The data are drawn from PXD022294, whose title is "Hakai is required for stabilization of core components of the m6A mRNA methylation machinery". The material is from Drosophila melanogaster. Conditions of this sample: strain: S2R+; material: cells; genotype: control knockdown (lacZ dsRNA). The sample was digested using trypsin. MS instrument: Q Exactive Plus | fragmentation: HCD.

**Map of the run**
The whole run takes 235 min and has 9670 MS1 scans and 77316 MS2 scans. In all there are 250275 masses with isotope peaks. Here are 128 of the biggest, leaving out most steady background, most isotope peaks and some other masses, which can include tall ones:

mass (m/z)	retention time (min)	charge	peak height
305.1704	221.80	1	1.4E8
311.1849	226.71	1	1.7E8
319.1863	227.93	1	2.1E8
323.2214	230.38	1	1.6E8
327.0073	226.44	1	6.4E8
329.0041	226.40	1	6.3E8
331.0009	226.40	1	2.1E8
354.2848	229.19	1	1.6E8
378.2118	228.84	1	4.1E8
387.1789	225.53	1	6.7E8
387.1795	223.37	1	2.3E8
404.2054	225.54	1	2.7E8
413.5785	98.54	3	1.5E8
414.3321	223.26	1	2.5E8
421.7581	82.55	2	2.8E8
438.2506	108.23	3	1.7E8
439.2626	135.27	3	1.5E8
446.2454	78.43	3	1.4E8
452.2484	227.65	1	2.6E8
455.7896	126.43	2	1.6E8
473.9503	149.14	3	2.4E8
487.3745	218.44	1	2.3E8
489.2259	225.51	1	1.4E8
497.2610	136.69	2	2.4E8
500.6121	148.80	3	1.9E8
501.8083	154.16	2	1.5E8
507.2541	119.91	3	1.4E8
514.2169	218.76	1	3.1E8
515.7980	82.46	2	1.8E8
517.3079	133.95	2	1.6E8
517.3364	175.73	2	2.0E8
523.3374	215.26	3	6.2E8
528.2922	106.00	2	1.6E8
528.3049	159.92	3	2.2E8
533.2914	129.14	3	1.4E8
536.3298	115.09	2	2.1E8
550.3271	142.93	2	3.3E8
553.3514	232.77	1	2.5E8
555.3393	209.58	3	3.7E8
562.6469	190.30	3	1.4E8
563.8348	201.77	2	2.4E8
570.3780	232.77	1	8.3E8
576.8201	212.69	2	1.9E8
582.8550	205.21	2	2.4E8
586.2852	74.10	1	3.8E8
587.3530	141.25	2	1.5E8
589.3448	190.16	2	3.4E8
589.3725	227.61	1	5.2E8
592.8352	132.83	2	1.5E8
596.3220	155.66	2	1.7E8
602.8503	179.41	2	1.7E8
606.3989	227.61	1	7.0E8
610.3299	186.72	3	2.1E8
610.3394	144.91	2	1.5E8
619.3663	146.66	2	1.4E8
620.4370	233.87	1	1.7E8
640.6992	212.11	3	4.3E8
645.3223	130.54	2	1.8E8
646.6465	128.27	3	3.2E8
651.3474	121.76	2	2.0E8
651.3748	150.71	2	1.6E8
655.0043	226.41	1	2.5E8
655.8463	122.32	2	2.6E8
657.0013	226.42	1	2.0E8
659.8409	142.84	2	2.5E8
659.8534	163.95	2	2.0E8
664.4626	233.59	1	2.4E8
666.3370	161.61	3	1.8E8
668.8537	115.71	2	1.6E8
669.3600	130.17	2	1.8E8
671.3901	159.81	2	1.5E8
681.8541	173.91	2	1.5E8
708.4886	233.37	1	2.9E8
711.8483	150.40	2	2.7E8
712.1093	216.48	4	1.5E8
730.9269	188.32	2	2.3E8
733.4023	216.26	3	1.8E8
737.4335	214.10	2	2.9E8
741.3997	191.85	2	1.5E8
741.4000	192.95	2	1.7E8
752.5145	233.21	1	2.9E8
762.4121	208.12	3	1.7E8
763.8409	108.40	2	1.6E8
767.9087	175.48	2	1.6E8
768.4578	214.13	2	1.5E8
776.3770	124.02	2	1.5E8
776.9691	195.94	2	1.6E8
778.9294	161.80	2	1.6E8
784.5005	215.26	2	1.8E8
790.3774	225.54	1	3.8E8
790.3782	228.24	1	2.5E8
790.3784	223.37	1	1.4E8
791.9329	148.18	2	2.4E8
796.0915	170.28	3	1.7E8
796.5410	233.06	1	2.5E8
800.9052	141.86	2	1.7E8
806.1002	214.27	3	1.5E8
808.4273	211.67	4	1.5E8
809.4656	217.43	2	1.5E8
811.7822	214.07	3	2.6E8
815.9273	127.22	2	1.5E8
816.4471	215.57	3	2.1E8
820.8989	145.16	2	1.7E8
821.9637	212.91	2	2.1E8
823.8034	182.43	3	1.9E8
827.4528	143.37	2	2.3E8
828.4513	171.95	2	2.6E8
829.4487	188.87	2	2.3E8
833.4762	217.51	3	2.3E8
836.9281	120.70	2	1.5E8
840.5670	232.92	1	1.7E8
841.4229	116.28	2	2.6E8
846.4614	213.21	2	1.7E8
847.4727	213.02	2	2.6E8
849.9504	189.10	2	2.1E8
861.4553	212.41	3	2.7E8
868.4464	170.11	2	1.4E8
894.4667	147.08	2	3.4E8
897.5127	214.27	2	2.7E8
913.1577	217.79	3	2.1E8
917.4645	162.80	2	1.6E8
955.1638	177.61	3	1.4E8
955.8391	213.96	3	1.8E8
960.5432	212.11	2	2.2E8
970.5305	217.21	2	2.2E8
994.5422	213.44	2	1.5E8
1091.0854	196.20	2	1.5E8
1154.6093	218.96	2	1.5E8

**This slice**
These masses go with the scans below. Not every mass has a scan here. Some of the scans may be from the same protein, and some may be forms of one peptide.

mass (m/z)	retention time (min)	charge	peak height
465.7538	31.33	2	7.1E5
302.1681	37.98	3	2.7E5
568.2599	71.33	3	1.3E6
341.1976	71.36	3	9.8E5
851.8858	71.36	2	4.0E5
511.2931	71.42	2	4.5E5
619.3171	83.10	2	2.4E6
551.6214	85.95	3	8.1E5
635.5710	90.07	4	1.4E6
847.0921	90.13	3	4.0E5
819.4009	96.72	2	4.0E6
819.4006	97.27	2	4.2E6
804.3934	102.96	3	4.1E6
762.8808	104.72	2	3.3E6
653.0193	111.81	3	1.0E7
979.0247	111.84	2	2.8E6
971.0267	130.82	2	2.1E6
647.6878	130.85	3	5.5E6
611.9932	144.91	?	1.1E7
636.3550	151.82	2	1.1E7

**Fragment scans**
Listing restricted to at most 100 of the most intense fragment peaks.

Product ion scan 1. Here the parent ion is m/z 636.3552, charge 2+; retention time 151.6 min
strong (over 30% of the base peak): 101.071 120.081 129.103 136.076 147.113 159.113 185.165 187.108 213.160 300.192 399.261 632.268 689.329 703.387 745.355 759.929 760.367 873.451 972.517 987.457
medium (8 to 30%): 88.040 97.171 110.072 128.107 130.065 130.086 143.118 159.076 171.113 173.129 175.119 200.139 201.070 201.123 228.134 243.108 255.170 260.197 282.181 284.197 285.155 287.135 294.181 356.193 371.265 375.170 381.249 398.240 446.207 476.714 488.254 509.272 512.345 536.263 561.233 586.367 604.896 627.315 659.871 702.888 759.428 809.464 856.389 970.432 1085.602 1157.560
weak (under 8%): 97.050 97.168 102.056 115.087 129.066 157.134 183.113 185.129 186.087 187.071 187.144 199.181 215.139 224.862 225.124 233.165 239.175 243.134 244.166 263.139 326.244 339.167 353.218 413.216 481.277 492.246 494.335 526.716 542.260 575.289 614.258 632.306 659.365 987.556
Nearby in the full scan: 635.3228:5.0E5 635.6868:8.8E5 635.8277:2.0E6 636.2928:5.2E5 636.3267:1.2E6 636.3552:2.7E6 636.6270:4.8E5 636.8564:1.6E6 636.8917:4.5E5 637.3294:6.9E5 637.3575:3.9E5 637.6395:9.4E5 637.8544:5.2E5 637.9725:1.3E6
What each peak is: b3 = 300.19; y8 = 873.45; y7 = 760.37; b2 = 187.11; y6 = 689.33; a2 = 159.11; y9 = 972.52; y1-H2O = 129.10; b4 = 399.26; y1 = 147.11; y10 = 1085.60; y1-NH3 = 130.09; y2 = 260.20; a4 = 371.27; b4-H2O = 381.25; y3 = 488.25; b5 = 512.35; b3-H2O = 282.18; int AGG = 186.09; b5-H2O = 494.34; y4 = 575.29; y5 = 632.31; int IVL = 326.24
ID: SVIVLAGGSC(+125.05)LK - near certain
Source protein: E3 ubiquitin-protein ligase hyd (hyd, P51592)
Another precursor seems to contribute: LGLNQLADAC(+125.05)K [z=2] - b2 = 171.11; b3 = 284.20; y2 = 375.17; b4 = 398.24; y3 = 446.21; y4 = 561.23; y5 = 632.27; y6 = 745.36; y8 = 987.46; y10 = 1157.56

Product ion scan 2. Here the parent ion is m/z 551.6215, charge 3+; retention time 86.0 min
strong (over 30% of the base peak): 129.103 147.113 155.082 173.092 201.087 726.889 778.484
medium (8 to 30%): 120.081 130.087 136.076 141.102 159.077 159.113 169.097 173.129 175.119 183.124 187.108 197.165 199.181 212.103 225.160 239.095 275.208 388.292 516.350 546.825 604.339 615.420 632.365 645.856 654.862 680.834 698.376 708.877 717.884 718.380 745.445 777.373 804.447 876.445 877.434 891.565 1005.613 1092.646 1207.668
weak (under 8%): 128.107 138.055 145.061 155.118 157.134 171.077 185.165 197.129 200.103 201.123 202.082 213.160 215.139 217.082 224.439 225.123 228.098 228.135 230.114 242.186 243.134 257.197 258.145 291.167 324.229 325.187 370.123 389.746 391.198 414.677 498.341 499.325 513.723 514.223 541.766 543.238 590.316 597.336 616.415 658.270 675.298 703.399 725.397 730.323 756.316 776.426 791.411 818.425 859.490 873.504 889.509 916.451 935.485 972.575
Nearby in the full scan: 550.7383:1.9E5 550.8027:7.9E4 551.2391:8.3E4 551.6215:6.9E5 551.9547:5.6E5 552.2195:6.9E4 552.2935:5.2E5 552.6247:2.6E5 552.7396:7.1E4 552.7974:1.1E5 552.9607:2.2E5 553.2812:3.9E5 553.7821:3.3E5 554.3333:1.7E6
What each peak is: a2 = 173.09; y1-H2O = 129.10; y13(2+) = 726.89; b2 = 201.09; y6 = 778.48; y1 = 147.11; y11(2+) = 654.86; imm(Y) = 136.08; y5 = 615.42; y1-NH3 = 130.09; y9(2+) = 546.83; y4 = 516.35; y7 = 891.57; y10 = 1207.67; y10(2+) = 604.34; y12(2+) = 698.38; y2 = 275.21; y13-NH3(2+) = 718.38; y8 = 1005.61; y9 = 1092.65; y11-H2O(2+) = 645.86; y3 = 388.29; y13-H2O(2+) = 717.88; int LK = 242.19; y4-NH3 = 499.33; int NI = 228.14; int GS = 145.06; y6(2+) = 389.75; y4-H2O = 498.34; y14(2+) = 791.41; int SN = 202.08; int NIY = 391.20; int TD = 217.08; y2-H2O = 257.20; a3 = 230.11
ID: AEGSTDSNIYVQLKK - near certain
Source protein: E3 ubiquitin-protein ligase hyd (hyd, P51592)

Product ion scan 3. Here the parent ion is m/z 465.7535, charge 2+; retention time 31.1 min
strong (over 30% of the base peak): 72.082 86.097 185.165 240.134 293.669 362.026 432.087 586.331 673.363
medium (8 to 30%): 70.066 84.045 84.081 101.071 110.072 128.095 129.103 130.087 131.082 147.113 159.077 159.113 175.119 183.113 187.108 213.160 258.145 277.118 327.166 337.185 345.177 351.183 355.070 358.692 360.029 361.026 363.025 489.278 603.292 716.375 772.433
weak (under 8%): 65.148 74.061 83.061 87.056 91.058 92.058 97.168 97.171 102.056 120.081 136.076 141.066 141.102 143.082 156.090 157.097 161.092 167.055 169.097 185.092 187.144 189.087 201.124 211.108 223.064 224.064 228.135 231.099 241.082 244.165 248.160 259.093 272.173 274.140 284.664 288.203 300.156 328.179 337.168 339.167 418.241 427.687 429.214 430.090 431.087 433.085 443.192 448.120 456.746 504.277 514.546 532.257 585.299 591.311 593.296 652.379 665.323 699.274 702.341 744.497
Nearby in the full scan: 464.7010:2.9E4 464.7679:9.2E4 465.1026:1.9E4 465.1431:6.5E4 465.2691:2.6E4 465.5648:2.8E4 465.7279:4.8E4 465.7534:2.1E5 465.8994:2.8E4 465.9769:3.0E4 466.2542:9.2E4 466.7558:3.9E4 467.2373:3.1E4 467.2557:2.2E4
What each peak is: imm(V) = 72.08; y6 = 586.33; y7 = 673.36; y6(2+) = 293.67; b3-H2O = 240.13; int SV = 187.11; b2 = 159.08; b4 = 345.18; y1 = 175.12; y7(2+) = 337.19; imm(P) = 70.07; a2 = 131.08; y8 = 772.43; b4-H2O = 327.17; int SV-CO = 159.11; y5 = 489.28; b3 = 258.15; imm(T) = 74.06; y4 = 418.24; int PA = 169.10; int SVS = 274.14; p-H2O(2+) = 456.75; y6-H2O(2+) = 284.66; y7-H2O(2+) = 328.18; int AA = 143.08; int SP = 185.09; int PA-CO = 141.10; int SP-CO = 157.10; b2-H2O = 141.07
ID: ASVSPATAAR - near certain
Source protein: E3 ubiquitin-protein ligase hyd (hyd, P51592)

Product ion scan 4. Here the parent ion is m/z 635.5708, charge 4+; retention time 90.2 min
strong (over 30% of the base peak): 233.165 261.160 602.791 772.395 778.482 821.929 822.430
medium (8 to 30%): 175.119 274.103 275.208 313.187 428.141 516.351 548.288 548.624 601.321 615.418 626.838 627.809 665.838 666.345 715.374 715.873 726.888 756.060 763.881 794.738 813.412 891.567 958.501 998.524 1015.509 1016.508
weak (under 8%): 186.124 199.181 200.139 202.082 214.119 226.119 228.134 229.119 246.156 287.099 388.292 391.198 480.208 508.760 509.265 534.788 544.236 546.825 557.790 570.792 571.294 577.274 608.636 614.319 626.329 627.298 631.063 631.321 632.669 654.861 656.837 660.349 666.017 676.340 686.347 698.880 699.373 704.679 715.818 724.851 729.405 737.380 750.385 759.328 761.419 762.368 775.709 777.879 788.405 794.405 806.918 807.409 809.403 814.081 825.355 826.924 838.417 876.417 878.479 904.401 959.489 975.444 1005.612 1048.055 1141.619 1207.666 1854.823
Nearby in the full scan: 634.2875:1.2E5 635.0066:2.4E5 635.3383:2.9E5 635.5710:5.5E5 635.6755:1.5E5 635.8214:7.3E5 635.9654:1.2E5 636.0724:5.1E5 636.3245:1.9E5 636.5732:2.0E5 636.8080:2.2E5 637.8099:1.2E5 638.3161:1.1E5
Against scan 2, this peptide measures about 886.41 Da heavier. The peaks in common include scan 2's y5, y6, y7, y8, y9(2+), y10, y11(2+) and y13(2+).
What each peak is: y6 = 778.48; y23(3+) = 813.41; y5 = 615.42; y22(3+) iso1 = 794.74; y18(2+) = 998.52; y7 = 891.57; y21(3+) = 756.06; y13(2+) = 726.89; y4 = 516.35; b5-NH3 = 428.14; b3 = 274.10; y2 = 275.21; b8 = 759.33; int NIY = 391.20; y22(3+) = 794.41; y18(3+) = 666.02; y9(2+) = 546.83; y15(2+) = 826.92; p-H2O(4+) = 631.06; y3 = 388.29; b6 = 544.24; y19(2+) = 1048.06; p-NH3(4+) = 631.32; y11(2+) = 654.86; y8 = 1005.61; int DGN = 287.10; y10 = 1207.67
ID: TGDGNVTNKAEGSTDSNIYVQLKK - near certain
Source protein: E3 ubiquitin-protein ligase hyd (hyd, P51592)

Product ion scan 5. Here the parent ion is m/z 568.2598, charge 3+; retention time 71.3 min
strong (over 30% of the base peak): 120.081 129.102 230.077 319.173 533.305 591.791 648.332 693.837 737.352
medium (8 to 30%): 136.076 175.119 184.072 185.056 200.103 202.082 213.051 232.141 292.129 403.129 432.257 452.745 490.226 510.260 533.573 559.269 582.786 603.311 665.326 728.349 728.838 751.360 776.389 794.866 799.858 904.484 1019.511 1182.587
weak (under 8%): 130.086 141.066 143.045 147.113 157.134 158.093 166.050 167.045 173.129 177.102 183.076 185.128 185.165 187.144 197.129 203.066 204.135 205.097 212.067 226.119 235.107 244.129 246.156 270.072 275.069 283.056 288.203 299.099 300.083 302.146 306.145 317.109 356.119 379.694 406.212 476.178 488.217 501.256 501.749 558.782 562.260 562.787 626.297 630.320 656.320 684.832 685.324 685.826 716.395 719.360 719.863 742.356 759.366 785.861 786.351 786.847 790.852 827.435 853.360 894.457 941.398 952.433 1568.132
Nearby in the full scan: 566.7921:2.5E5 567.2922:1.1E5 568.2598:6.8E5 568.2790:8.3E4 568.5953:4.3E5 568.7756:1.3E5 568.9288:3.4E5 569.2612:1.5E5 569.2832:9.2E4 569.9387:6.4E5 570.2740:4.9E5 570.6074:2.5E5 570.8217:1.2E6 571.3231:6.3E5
What each peak is: y13(2+) = 737.35; y12(2+) = 693.84; b2 = 230.08; y10(2+) = 591.79; y3 = 319.17; imm(F) = 120.08; y6 = 648.33; y5 = 533.31; imm(Y) = 136.08; a2 = 202.08; y7 = 776.39; y4 = 432.26; y11(2+) = 665.33; y14(2+) = 794.87; y9 = 1019.51; b2-NH3 = 213.05; y1 = 175.12; int DS-H2O = 185.06; y9(2+) = 510.26; y8(2+) = 452.75; y8 = 904.48; int SGF = 292.13; y10-H2O(2+) = 582.79; y13-NH3(2+) = 728.84; y2 = 232.14; y13-H2O(2+) = 728.35; p-H2O(3+) = 562.26; b3 = 317.11; y14-NH3(2+) iso1 = 786.85; y1-NH3 = 158.09; y14-H2O(2+) = 785.86; b3-H2O = 299.10; y7-H2O(2+) = 379.69; int DK = 244.13; y12-H2O(2+) = 684.83; y14-NH3(2+) = 786.35; b3-NH3 = 300.08; y3-NH3 = 302.15; y9-NH3(2+) = 501.75; y7-NH3 = 759.37; y6-H2O = 630.32; y12-NH3(2+) iso1 = 685.83; b2-H2O = 212.07; int GF-CO = 177.10; y11-H2O(2+) = 656.32; y12-NH3(2+) = 685.32; y9-H2O(2+) = 501.26; b4-H2O = 356.12; int GF = 205.10; int DS = 203.07
ID: NDSGFYDKQDTISGR - near certain
Source protein: E3 ubiquitin-protein ligase hyd (hyd, P51592)

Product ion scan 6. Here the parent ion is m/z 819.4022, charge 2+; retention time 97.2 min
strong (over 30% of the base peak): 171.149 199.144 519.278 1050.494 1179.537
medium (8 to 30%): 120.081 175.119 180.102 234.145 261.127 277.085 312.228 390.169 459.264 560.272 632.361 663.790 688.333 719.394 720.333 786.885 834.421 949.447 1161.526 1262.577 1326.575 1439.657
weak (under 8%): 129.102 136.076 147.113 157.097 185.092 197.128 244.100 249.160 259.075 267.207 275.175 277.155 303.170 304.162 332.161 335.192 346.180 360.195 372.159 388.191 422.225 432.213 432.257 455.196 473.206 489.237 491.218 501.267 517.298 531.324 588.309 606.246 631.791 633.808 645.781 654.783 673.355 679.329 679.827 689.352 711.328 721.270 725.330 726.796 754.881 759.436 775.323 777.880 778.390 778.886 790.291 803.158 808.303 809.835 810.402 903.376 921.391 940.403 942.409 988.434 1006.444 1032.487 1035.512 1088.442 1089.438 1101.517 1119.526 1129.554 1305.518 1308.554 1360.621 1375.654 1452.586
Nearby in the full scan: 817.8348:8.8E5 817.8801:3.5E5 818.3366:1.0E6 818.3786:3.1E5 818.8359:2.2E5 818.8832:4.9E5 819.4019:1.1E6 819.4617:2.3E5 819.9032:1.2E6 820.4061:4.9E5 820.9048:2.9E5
What each peak is: y5 = 519.28; b2 = 199.14; y11 = 1179.54; y10 = 1050.49; a2 = 171.15; int LM(+15.99) = 261.13; y13(2+) = 720.33; y12 = 1326.58; y9 = 949.45; y13 = 1439.66; b3 = 312.23; y12(2+) = 663.79; y7 = 719.39; y2 = 234.15; b4 = 459.26; y13-CH4SO(2+) = 688.33; int LM(+15.99)E = 390.17; y12-CH4SO = 1262.58; y8 = 834.42; int M(+15.99)E = 277.09; y11-H2O = 1161.53; y6 = 632.36; y13-H2O(2+) = 711.33; y12-H2O(2+) = 654.78; y3 = 335.19; int PS = 185.09; y4 = 422.23; int M(+15.99)E-H2O = 259.08; y1-H2O = 129.10; int PS-CO = 157.10; y1 = 147.11; y5-H2O = 501.27; b5 = 588.31; int VLM(+15.99) = 360.20; y13-CH4SO = 1375.65; p-H2O(2+) = 810.40; y12-CH4SO(2+) = 631.79; y10-H2O = 1032.49; b10 = 1119.53; int LM(+15.99)ET = 491.22; b9 = 1006.44; b10-H2O = 1101.52; int VLM(+15.99)E = 489.24; b6 = 689.35; y12-H2O = 1308.55; int LM(+15.99)E-H2O = 372.16; b9-H2O = 988.43
ID: VVLM(+15.99)ETDDSLPSTSK - near certain
Source protein: E3 ubiquitin-protein ligase hyd (hyd, P51592)

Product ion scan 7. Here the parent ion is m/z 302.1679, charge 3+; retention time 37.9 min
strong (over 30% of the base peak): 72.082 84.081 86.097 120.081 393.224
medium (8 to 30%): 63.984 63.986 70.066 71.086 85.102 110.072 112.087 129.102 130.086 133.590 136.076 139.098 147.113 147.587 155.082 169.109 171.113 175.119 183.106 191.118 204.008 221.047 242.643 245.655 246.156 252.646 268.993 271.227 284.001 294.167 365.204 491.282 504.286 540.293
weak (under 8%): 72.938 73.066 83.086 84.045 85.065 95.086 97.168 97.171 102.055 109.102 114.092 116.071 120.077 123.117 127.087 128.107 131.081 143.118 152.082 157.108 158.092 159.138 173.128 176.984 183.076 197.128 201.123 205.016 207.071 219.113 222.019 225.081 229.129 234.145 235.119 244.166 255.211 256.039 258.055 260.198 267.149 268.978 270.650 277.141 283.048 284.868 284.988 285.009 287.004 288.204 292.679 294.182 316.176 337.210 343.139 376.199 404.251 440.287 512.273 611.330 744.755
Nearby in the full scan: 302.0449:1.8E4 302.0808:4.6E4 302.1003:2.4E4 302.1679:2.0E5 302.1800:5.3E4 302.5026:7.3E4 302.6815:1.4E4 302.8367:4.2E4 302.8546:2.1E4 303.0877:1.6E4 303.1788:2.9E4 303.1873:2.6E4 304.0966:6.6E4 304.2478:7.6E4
What each peak is: imm(F) = 120.08; y3 = 393.22; b3 = 365.20; b2 = 294.17; b2(2+) = 147.59; y2 = 246.16; y1 = 175.12; y4 = 540.29; imm(H) = 110.07; b3(2+) = 183.11; imm(R-NH3) = 112.09; a3 = 337.21; y5 = 611.33; b4 = 512.27; y4(2+) = 270.65; y2-NH3 = 229.13; y1-H2O = 157.11; y3-NH3 = 376.20; b2-NH3 = 277.14; y1-NH3 = 158.09
ID: RHAFFAR - near certain
Source protein: E3 ubiquitin-protein ligase hyd (hyd, P51592)

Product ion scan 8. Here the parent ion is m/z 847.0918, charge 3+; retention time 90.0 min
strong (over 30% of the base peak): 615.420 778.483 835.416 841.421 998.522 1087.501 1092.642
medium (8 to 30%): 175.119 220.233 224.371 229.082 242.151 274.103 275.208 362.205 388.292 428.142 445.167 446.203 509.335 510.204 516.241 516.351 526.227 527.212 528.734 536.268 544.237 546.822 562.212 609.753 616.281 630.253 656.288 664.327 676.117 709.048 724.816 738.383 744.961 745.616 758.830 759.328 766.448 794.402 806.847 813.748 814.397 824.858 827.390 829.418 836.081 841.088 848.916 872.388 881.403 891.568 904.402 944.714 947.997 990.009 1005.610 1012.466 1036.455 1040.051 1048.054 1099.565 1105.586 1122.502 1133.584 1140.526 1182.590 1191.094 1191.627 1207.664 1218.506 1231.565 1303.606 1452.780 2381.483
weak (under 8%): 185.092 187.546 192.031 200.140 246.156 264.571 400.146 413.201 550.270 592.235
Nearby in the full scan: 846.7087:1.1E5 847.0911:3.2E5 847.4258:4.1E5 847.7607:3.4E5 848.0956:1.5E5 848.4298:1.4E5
The same neutral mass as scan 4, at another charge and at about the same time. Recurring here: scan 4's y6, y7, y8, y9(2+), y10, y18(2+), y19(2+) and y22(3+).
What each peak is: y6 = 778.48; y18(2+) = 998.52; p-NH3(3+) = 841.42; y9 = 1092.64; b11 = 1087.50; y5 = 615.42; b6-NH3 = 527.21; y10 = 1207.66; y8 = 1005.61; b6 = 544.24; y19(2+) = 1048.05; y7 = 891.57; y21(2+) = 1133.58; p-H2O(3+) = 841.09; y17(2+) = 948.00; y4 = 516.35; b3 = 274.10; y2 = 275.21; b20(2+) = 1012.47; y9(2+) = 546.82; b17(2+) = 824.86; b8 = 759.33; b5-NH3 = 428.14; b5 = 445.17; y13 = 1452.78; y22(3+) = 794.40; b18(2+) = 881.40; b6-H2O = 526.23; a6 = 516.24; b18-H2O(2+) = 872.39; b13 = 1231.57; y22(2+) = 1191.09; b13(2+) = 616.28; y18-NH3(2+) = 990.01; y22-NH3(2+) = 1182.59; int QL = 242.15; b16-H2O(2+) = 758.83; y3 = 388.29; int KA = 200.14
ID: TGDGNVTNKAEGSTDSNIYVQLKK - near certain
Source protein: E3 ubiquitin-protein ligase hyd (hyd, P51592)

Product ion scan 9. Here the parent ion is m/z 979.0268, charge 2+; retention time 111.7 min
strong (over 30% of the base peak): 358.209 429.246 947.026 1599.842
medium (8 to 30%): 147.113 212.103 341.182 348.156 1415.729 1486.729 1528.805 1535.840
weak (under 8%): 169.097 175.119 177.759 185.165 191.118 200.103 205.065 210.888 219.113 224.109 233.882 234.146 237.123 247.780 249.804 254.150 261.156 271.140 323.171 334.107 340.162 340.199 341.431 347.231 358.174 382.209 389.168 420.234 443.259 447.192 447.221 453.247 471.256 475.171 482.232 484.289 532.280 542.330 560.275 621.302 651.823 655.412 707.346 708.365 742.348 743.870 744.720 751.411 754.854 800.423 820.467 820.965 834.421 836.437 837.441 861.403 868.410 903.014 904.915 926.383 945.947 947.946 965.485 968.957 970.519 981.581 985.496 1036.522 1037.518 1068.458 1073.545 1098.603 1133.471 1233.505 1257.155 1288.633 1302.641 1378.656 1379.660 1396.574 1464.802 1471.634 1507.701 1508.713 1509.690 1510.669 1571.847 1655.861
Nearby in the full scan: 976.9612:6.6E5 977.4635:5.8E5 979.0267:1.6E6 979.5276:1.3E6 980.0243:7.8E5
What each peak is: p-CH4SO(2+) = 947.03; y3 = 358.21; b15 = 1599.84; y4 = 429.25; b14 = 1528.81; b15-CH4SO = 1535.84; y3-NH3 = 341.18; b13 = 1415.73; y1 = 147.11; y5 = 542.33; b13(2+) = 708.37; b12(2+) = 651.82; y2 = 261.16; p-NH3(2+) = 970.52; b14-CH4SO = 1464.80; y3-H2O = 340.20; a15 = 1571.85; b12 = 1302.64; y15(2+) iso1 = 820.97; y6 = 655.41; b4 = 389.17; y15(2+) = 820.47; b15(2+) = 800.42
ID: STEALM(+15.99)ATRPEVIIAPNK - very likely
Source protein: E3 ubiquitin-protein ligase hyd (hyd, P51592)
Another precursor seems to contribute: M(+15.99)GEIIYTEDSTSSGM(+15.99)FR [z=2] - y1 = 175.12; b2 = 205.07; b3 = 334.11; b4 = 447.19; b5 = 560.28; b9 = 1068.46; y11 = 1233.51; y12 = 1396.57

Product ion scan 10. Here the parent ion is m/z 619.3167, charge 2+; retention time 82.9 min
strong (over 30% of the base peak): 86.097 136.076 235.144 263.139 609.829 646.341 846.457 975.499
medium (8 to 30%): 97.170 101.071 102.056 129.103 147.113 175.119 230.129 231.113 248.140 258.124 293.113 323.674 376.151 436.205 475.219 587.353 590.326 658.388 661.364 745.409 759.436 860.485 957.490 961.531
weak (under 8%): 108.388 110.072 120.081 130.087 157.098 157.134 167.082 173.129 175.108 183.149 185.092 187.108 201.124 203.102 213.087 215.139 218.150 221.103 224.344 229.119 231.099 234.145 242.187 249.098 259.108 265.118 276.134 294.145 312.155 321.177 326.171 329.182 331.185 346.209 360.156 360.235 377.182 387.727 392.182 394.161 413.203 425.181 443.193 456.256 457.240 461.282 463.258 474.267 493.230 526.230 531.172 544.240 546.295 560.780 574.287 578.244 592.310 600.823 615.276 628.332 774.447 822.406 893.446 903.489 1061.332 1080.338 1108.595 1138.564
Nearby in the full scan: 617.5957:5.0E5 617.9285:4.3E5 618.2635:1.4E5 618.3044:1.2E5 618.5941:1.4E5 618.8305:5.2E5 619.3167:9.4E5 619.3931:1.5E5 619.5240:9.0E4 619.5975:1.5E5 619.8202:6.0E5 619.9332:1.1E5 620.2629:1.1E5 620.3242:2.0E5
What each peak is: y6 = 646.34; a2 = 235.14; imm(Y) = 136.08; y9 = 975.50; b2 = 263.14; imm(L/I) = 86.10; y8 = 846.46; y1-H2O = 129.10; b4-H2O = 475.22; y1 = 147.11; y9-H2O = 957.49; imm(E) = 102.06; y7 = 745.41; int YE = 293.11; int YET-H2O = 376.15; y6(2+) = 323.67; y4 = 436.21; b4 = 493.23; y3 = 321.18; b3 = 392.18; int PID = 326.17; int TV = 201.12; y10 = 1138.56; y1-NH3 = 130.09; y6-H2O = 628.33; int YE-CO = 265.12; int YET = 394.16; int ET-H2O = 213.09; int PIDS = 413.20; y10-H2O(2+) = 560.78; b5-H2O = 574.29; int ET-CO = 203.10; int TV-CO = 173.13; int ID = 229.12; int ET = 231.10; y2 = 234.15
ID: VYETVPIDSSK - near certain
Source protein: E3 ubiquitin-protein ligase hyd (hyd, P51592)

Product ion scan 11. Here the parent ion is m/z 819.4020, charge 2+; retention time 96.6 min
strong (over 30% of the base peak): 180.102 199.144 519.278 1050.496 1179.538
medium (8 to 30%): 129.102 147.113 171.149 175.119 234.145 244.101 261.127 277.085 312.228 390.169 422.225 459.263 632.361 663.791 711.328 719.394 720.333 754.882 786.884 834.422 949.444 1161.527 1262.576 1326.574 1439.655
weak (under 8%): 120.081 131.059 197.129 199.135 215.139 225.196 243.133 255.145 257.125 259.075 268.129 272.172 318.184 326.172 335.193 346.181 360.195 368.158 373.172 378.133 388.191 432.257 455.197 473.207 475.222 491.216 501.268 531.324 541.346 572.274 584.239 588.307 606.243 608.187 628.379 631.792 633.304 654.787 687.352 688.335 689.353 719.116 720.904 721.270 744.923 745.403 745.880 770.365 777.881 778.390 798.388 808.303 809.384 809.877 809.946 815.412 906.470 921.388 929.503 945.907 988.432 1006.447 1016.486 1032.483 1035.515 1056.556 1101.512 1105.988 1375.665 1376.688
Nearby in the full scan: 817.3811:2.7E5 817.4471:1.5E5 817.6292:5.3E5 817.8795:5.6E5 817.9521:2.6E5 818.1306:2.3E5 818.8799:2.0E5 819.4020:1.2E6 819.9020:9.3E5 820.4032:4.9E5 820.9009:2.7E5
The same precursor as scan 6. Recurring here: that scan's y8, y9, y10, y11, y12, y12(2+), y13 and y13(2+).
What each peak is: y5 = 519.28; y11 = 1179.54; b2 = 199.14; y10 = 1050.50; a2 = 171.15; y13(2+) = 720.33; y12 = 1326.57; int LM(+15.99) = 261.13; b3 = 312.23; y13 = 1439.66; y12(2+) = 663.79; y9 = 949.44; int LM(+15.99)E = 390.17; y7 = 719.39; y8 = 834.42; y1-H2O = 129.10; int M(+15.99)E = 277.09; y6 = 632.36; b4 = 459.26; y2 = 234.15; y4 = 422.23; y1 = 147.11; y11-H2O = 1161.53; y13-H2O(2+) = 711.33; y12-CH4SO = 1262.58; int VLM(+15.99) = 360.20; int M(+15.99)E-H2O = 259.08; b9-H2O = 988.43; y13-CH4SO(2+) = 688.34; y5-H2O = 501.27; y12-H2O(2+) = 654.79; y3 = 335.19; b5 = 588.31; b10-H2O = 1101.51; y13-CH4SO = 1375.67; int M(+15.99)ET = 378.13; b6 = 689.35; int LM(+15.99)ET = 491.22; int PSTS = 373.17; y10-H2O = 1032.48; y12-CH4SO(2+) = 631.79; b9 = 1006.45
ID: VVLM(+15.99)ETDDSLPSTSK - near certain
Source protein: E3 ubiquitin-protein ligase hyd (hyd, P51592)

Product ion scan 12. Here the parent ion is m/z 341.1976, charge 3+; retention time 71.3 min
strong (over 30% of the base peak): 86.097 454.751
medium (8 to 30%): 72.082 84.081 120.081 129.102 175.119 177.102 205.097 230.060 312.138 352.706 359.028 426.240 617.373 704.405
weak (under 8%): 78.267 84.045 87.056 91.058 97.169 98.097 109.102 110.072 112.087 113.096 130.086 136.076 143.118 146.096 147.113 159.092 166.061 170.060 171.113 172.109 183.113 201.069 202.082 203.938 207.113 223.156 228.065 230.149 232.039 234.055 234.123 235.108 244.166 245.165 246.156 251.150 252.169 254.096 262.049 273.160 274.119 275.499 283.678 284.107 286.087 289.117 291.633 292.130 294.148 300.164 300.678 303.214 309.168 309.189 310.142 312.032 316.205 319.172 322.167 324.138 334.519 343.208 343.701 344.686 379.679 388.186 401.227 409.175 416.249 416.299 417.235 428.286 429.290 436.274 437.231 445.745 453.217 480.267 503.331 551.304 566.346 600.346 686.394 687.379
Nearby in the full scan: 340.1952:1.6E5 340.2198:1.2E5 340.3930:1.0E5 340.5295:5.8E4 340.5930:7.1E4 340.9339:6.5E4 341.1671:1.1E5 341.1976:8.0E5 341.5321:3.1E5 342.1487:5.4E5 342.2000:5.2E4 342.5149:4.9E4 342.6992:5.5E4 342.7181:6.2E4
What each peak is: imm(L/I) = 86.10; y8(2+) = 454.75; imm(F) = 120.08; int GF-CO = 177.10; y6 = 704.41; y6(2+) = 352.71; y7(2+) = 426.24; int GF = 205.10; imm(K-NH3) = 84.08; y5 = 617.37; y1 = 175.12; y4 = 503.33; b2 = 171.11; a2 = 143.12; y6-NH3 = 687.38; y8-H2O(2+) = 445.75; y5(2+) = 309.19; y2 = 303.21; y6-H2O(2+) = 343.70; y3 = 416.30; int FS-CO = 207.11; int SN = 202.08; int GFS = 292.13; int FS = 235.11; int GFS-H2O = 274.12; y7-H2O(2+) = 417.24; y4(2+) = 252.17; imm(N) = 87.06; imm(R-NH3) = 112.09; y6-H2O = 686.39; y5-NH3 = 600.35; y5-NH3(2+) = 300.68
ID: LGFSNSLKR - near certain
Source protein: E3 ubiquitin-protein ligase hyd (hyd, P51592)

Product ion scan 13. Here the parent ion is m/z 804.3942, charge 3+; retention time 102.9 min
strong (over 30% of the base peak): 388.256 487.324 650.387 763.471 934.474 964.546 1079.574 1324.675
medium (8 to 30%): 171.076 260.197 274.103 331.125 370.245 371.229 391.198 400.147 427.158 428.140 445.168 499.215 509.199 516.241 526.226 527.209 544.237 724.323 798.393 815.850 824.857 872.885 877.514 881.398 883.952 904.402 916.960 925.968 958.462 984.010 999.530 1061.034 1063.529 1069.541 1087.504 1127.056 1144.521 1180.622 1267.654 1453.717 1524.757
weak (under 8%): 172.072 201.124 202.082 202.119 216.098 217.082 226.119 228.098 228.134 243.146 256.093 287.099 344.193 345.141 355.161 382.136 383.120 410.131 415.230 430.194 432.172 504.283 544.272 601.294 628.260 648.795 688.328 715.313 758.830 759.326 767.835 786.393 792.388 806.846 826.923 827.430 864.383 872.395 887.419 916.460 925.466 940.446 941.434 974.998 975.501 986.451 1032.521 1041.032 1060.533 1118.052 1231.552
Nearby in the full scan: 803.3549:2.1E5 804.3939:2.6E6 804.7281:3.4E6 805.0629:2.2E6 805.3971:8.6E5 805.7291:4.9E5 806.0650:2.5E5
Compared with scan 8, the neutral mass is about 128.09 Da lighter. Shared peaks include scan 8's b3, b5, b6, b8, b11, b13, b17(2+) and b18(2+). Shifted by that mass: scan 8's y3 to 260.20 (y2 here), y4 to 388.26 (y3 here), y5 to 487.32 (y4 here), y6 to 650.39 (y5 here), y7 to 763.47 (y6 here).
What each peak is: y5 = 650.39; y17(2+) = 934.47; y9 = 1079.57; y4 = 487.32; y8 = 964.55; y6 = 763.47; y3 = 388.26; y12 = 1324.68; b6-NH3 = 527.21; b6 = 544.24; b5-NH3 = 428.14; y10 = 1180.62; b3 = 274.10; y2 = 260.20; y7 = 877.51; y20(2+) = 1069.54; y18(2+) = 984.01; b11 = 1087.50; b5 = 445.17; b10 = 958.46; y3-NH3 = 371.23; b18(2+) = 881.40; y13 = 1453.72; b17(2+) = 824.86; int NIY = 391.20; y16(2+) = 883.95; y14 = 1524.76; y11 = 1267.65; a6 = 516.24; b6-H2O = 526.23; y17-NH3(2+) = 925.97; y3-H2O = 370.25; y21(2+) = 1127.06; b18-NH3(2+) = 872.89; b5-H2O = 427.16; b15(2+) = 724.32; y20-NH3(2+) = 1061.03; p-H2O(3+) = 798.39; b12 = 1144.52; b17-H2O(2+) = 815.85; b4 = 331.13; y18-NH3(2+) = 975.50; b16(2+) = 767.84; int DGN = 287.10; b9 = 887.42; int TN = 216.10; b8 = 759.33; b3-H2O = 256.09; y19(2+) = 1041.03; y15(2+) iso1 = 827.43; y17-H2O(2+) = 925.47; int AEGS = 345.14; b13 = 1231.55; int TD = 217.08; int SN = 202.08; b15-H2O(2+) = 715.31; int GN = 172.07; b7-NH3 = 628.26; int TNK = 344.19; int NI = 228.13; b16-H2O(2+) = 758.83; int TNKA = 415.23; int VT = 201.12; y19-NH3(2+) = 1032.52; b10-NH3 = 941.43; b10-H2O = 940.45; y20-H2O(2+) = 1060.53; int IYVQ = 504.28; int DSNI = 430.19; b18-H2O(2+) = 872.40; int NK = 243.15; y15(2+) = 826.92; y21-H2O(2+) = 1118.05; y18-H2O(2+) = 975.00
ID: TGDGNVTNKAEGSTDSNIYVQLK - near certain
Source protein: E3 ubiquitin-protein ligase hyd (hyd, P51592)

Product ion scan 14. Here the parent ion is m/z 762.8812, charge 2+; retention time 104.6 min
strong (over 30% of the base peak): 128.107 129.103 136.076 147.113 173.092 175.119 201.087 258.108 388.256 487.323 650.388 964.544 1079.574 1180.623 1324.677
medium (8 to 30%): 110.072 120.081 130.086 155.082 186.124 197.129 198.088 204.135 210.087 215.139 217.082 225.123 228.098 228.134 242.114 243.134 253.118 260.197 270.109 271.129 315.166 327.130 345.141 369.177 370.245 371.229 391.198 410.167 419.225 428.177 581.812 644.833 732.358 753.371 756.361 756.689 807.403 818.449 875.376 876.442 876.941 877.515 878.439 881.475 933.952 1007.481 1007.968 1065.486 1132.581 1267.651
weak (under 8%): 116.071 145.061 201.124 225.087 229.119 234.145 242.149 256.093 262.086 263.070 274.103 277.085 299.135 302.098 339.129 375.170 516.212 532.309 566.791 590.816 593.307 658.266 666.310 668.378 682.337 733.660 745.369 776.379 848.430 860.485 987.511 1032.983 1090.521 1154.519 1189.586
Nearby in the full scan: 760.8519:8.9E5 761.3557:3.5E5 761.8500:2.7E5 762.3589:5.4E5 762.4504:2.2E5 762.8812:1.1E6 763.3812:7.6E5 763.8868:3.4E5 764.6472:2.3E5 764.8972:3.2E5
Compared with scan 2, this peptide measures about 128.09 Da lighter. The peaks in common include that scan's b2 and y1. Moved by the same mass: that scan's y3 to 260.20 (y2 here), y4 to 388.26 (y3 here), y5 to 487.32 (y4 here), y6 to 650.39 (y5 here), y8 to 877.52 (y7 here).
What each peak is: b2 = 201.09; a2 = 173.09; y5 = 650.39; y1-H2O = 129.10; y12 = 1324.68; y9 = 1079.57; y3 = 388.26; y10 = 1180.62; y4 = 487.32; y1 = 147.11; y8 = 964.54; b3 = 258.11; imm(Y) = 136.08; y2 = 260.20; y3-NH3 = 371.23; y7 = 877.52; y1-NH3 = 130.09; y10-H2O(2+) = 581.81; y11 = 1267.65; y3-H2O = 370.25; b4 = 345.14; int TD = 217.08; int NIY = 391.20; int NI = 228.13; b9 = 875.38; b5-H2O = 428.18; int SNI = 315.17; b4-H2O = 327.13; int GS = 145.06; int QL = 242.15; y10(2+) = 590.82; int EGS-H2O = 256.09; y7-NH3 = 860.49; int EGS = 274.10
ID: AEGSTDSNIYVQLK - near certain
Source protein: E3 ubiquitin-protein ligase hyd (hyd, P51592)

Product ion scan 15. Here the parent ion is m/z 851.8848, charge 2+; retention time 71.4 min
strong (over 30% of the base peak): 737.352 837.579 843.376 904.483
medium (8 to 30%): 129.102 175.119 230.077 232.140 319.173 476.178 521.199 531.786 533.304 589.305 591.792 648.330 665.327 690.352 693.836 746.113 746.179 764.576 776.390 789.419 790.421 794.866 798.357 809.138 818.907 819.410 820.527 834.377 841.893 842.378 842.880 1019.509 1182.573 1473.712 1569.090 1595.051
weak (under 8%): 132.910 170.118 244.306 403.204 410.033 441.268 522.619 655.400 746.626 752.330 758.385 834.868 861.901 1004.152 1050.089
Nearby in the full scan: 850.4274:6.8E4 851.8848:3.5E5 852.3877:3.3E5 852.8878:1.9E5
The same neutral mass as scan 5, in a different charge state and at about the same time. Recurring here: that scan's y7, y8, y9, y10(2+), y11(2+), y12(2+), y13(2+) and y14(2+).
What each peak is: y13(2+) = 737.35; p-NH3(2+) = 843.38; y8 = 904.48; y9 = 1019.51; p-H2O(2+) = 842.88; y5 = 533.30; y10 = 1182.57; y12(2+) = 693.84; b2 = 230.08; y3 = 319.17; y7 = 776.39; y1 = 175.12; y6 = 648.33; y2 = 232.14; b5 = 521.20; y11(2+) = 665.33; y10(2+) = 591.79; y14(2+) = 794.87; y7-H2O = 758.39
ID: NDSGFYDKQDTISGR - near certain
Source protein: E3 ubiquitin-protein ligase hyd (hyd, P51592)

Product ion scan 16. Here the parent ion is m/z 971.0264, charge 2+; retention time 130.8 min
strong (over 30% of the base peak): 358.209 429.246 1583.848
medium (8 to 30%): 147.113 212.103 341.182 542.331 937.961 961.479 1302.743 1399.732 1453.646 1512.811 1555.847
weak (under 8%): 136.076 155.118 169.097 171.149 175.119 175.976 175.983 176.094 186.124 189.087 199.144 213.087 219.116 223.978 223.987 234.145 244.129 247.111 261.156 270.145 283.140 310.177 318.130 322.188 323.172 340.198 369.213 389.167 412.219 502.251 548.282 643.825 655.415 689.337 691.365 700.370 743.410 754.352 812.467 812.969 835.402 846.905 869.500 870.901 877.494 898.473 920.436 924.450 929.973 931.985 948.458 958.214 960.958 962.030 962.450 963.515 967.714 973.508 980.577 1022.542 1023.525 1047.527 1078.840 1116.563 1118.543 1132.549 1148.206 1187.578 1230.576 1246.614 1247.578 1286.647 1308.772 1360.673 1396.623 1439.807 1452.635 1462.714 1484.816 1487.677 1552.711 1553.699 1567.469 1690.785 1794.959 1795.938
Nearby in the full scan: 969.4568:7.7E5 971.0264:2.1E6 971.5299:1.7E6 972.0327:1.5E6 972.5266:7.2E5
Against scan 9, the neutral mass is about 16.00 Da lighter. Shared peaks include that scan's b4, y1, y2, y3, y4, y5 and y6. Moved by the same mass, divided by the ion's charge: scan 9's b12 to 1286.65, b12(2+) to 643.83, b13 to 1399.73, b13(2+) to 700.37, b14 to 1512.81.
What each peak is: y3 = 358.21; b15 = 1583.85; y4 = 429.25; b14 = 1512.81; b13 = 1399.73; int PN = 212.10; b9 = 961.48; a15 = 1555.85; y1 = 147.11; y3-NH3 = 341.18; y5 = 542.33; y2 = 261.16; b12 = 1286.65; y3-H2O = 340.20; y9 = 980.58; y12 = 1308.77; b11 = 1187.58; b12(2+) = 643.83; b4 = 389.17; y13 = 1439.81; y15(2+) iso1 = 812.97; b13(2+) = 700.37; y4-NH3 = 412.22; a14 = 1484.82; y2-NH3 = 244.13; y6 = 655.42; y15(2+) = 812.47; p-H2O(2+) = 962.03; int APN = 283.14; b5 = 502.25; b3 = 318.13; b2 = 189.09; int AP = 169.10; b13-H2O(2+) = 691.37; b17 = 1794.96
ID: STEALMATRPEVIIAPNK - near certain
Source protein: E3 ubiquitin-protein ligase hyd (hyd, P51592)

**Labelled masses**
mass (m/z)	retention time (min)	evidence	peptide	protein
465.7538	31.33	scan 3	ASVSPATAAR	hyd
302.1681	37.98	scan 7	RHAFFAR	hyd
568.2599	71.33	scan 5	NDSGFYDKQDTISGR	hyd
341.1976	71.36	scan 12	LGFSNSLKR	hyd
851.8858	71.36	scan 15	NDSGFYDKQDTISGR	hyd
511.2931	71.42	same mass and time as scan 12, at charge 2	LGFSNSLKR	hyd
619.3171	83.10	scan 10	VYETVPIDSSK	hyd
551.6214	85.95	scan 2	AEGSTDSNIYVQLKK	hyd
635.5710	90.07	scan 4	TGDGNVTNKAEGSTDSNIYVQLKK	hyd
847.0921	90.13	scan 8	TGDGNVTNKAEGSTDSNIYVQLKK	hyd
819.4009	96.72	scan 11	VVLM(+15.99)ETDDSLPSTSK	hyd
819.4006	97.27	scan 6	VVLM(+15.99)ETDDSLPSTSK	hyd
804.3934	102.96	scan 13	TGDGNVTNKAEGSTDSNIYVQLK	hyd
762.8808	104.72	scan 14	AEGSTDSNIYVQLK	hyd
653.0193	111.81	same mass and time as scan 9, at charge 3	STEALM(+15.99)ATRPEVIIAPNK	hyd
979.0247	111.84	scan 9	STEALM(+15.99)ATRPEVIIAPNK	hyd
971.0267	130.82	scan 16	STEALMATRPEVIIAPNK	hyd
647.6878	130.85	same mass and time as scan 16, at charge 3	STEALMATRPEVIIAPNK	hyd
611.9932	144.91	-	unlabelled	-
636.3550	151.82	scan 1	SVIVLAGGSC(+125.05)LK	hyd

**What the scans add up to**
- Scans 1, 2, 3, 4, 5, 6, 7, 8, 9, 10, 11, 12, 13, 14, 15 and 16: 12 peptides of E3 ubiquitin-protein ligase hyd (hyd, P51592). These scans cover residues 1968-1982, 2025-2031, 2106-2114, 2118-2152 and 2175-2229 of its 2885 residues.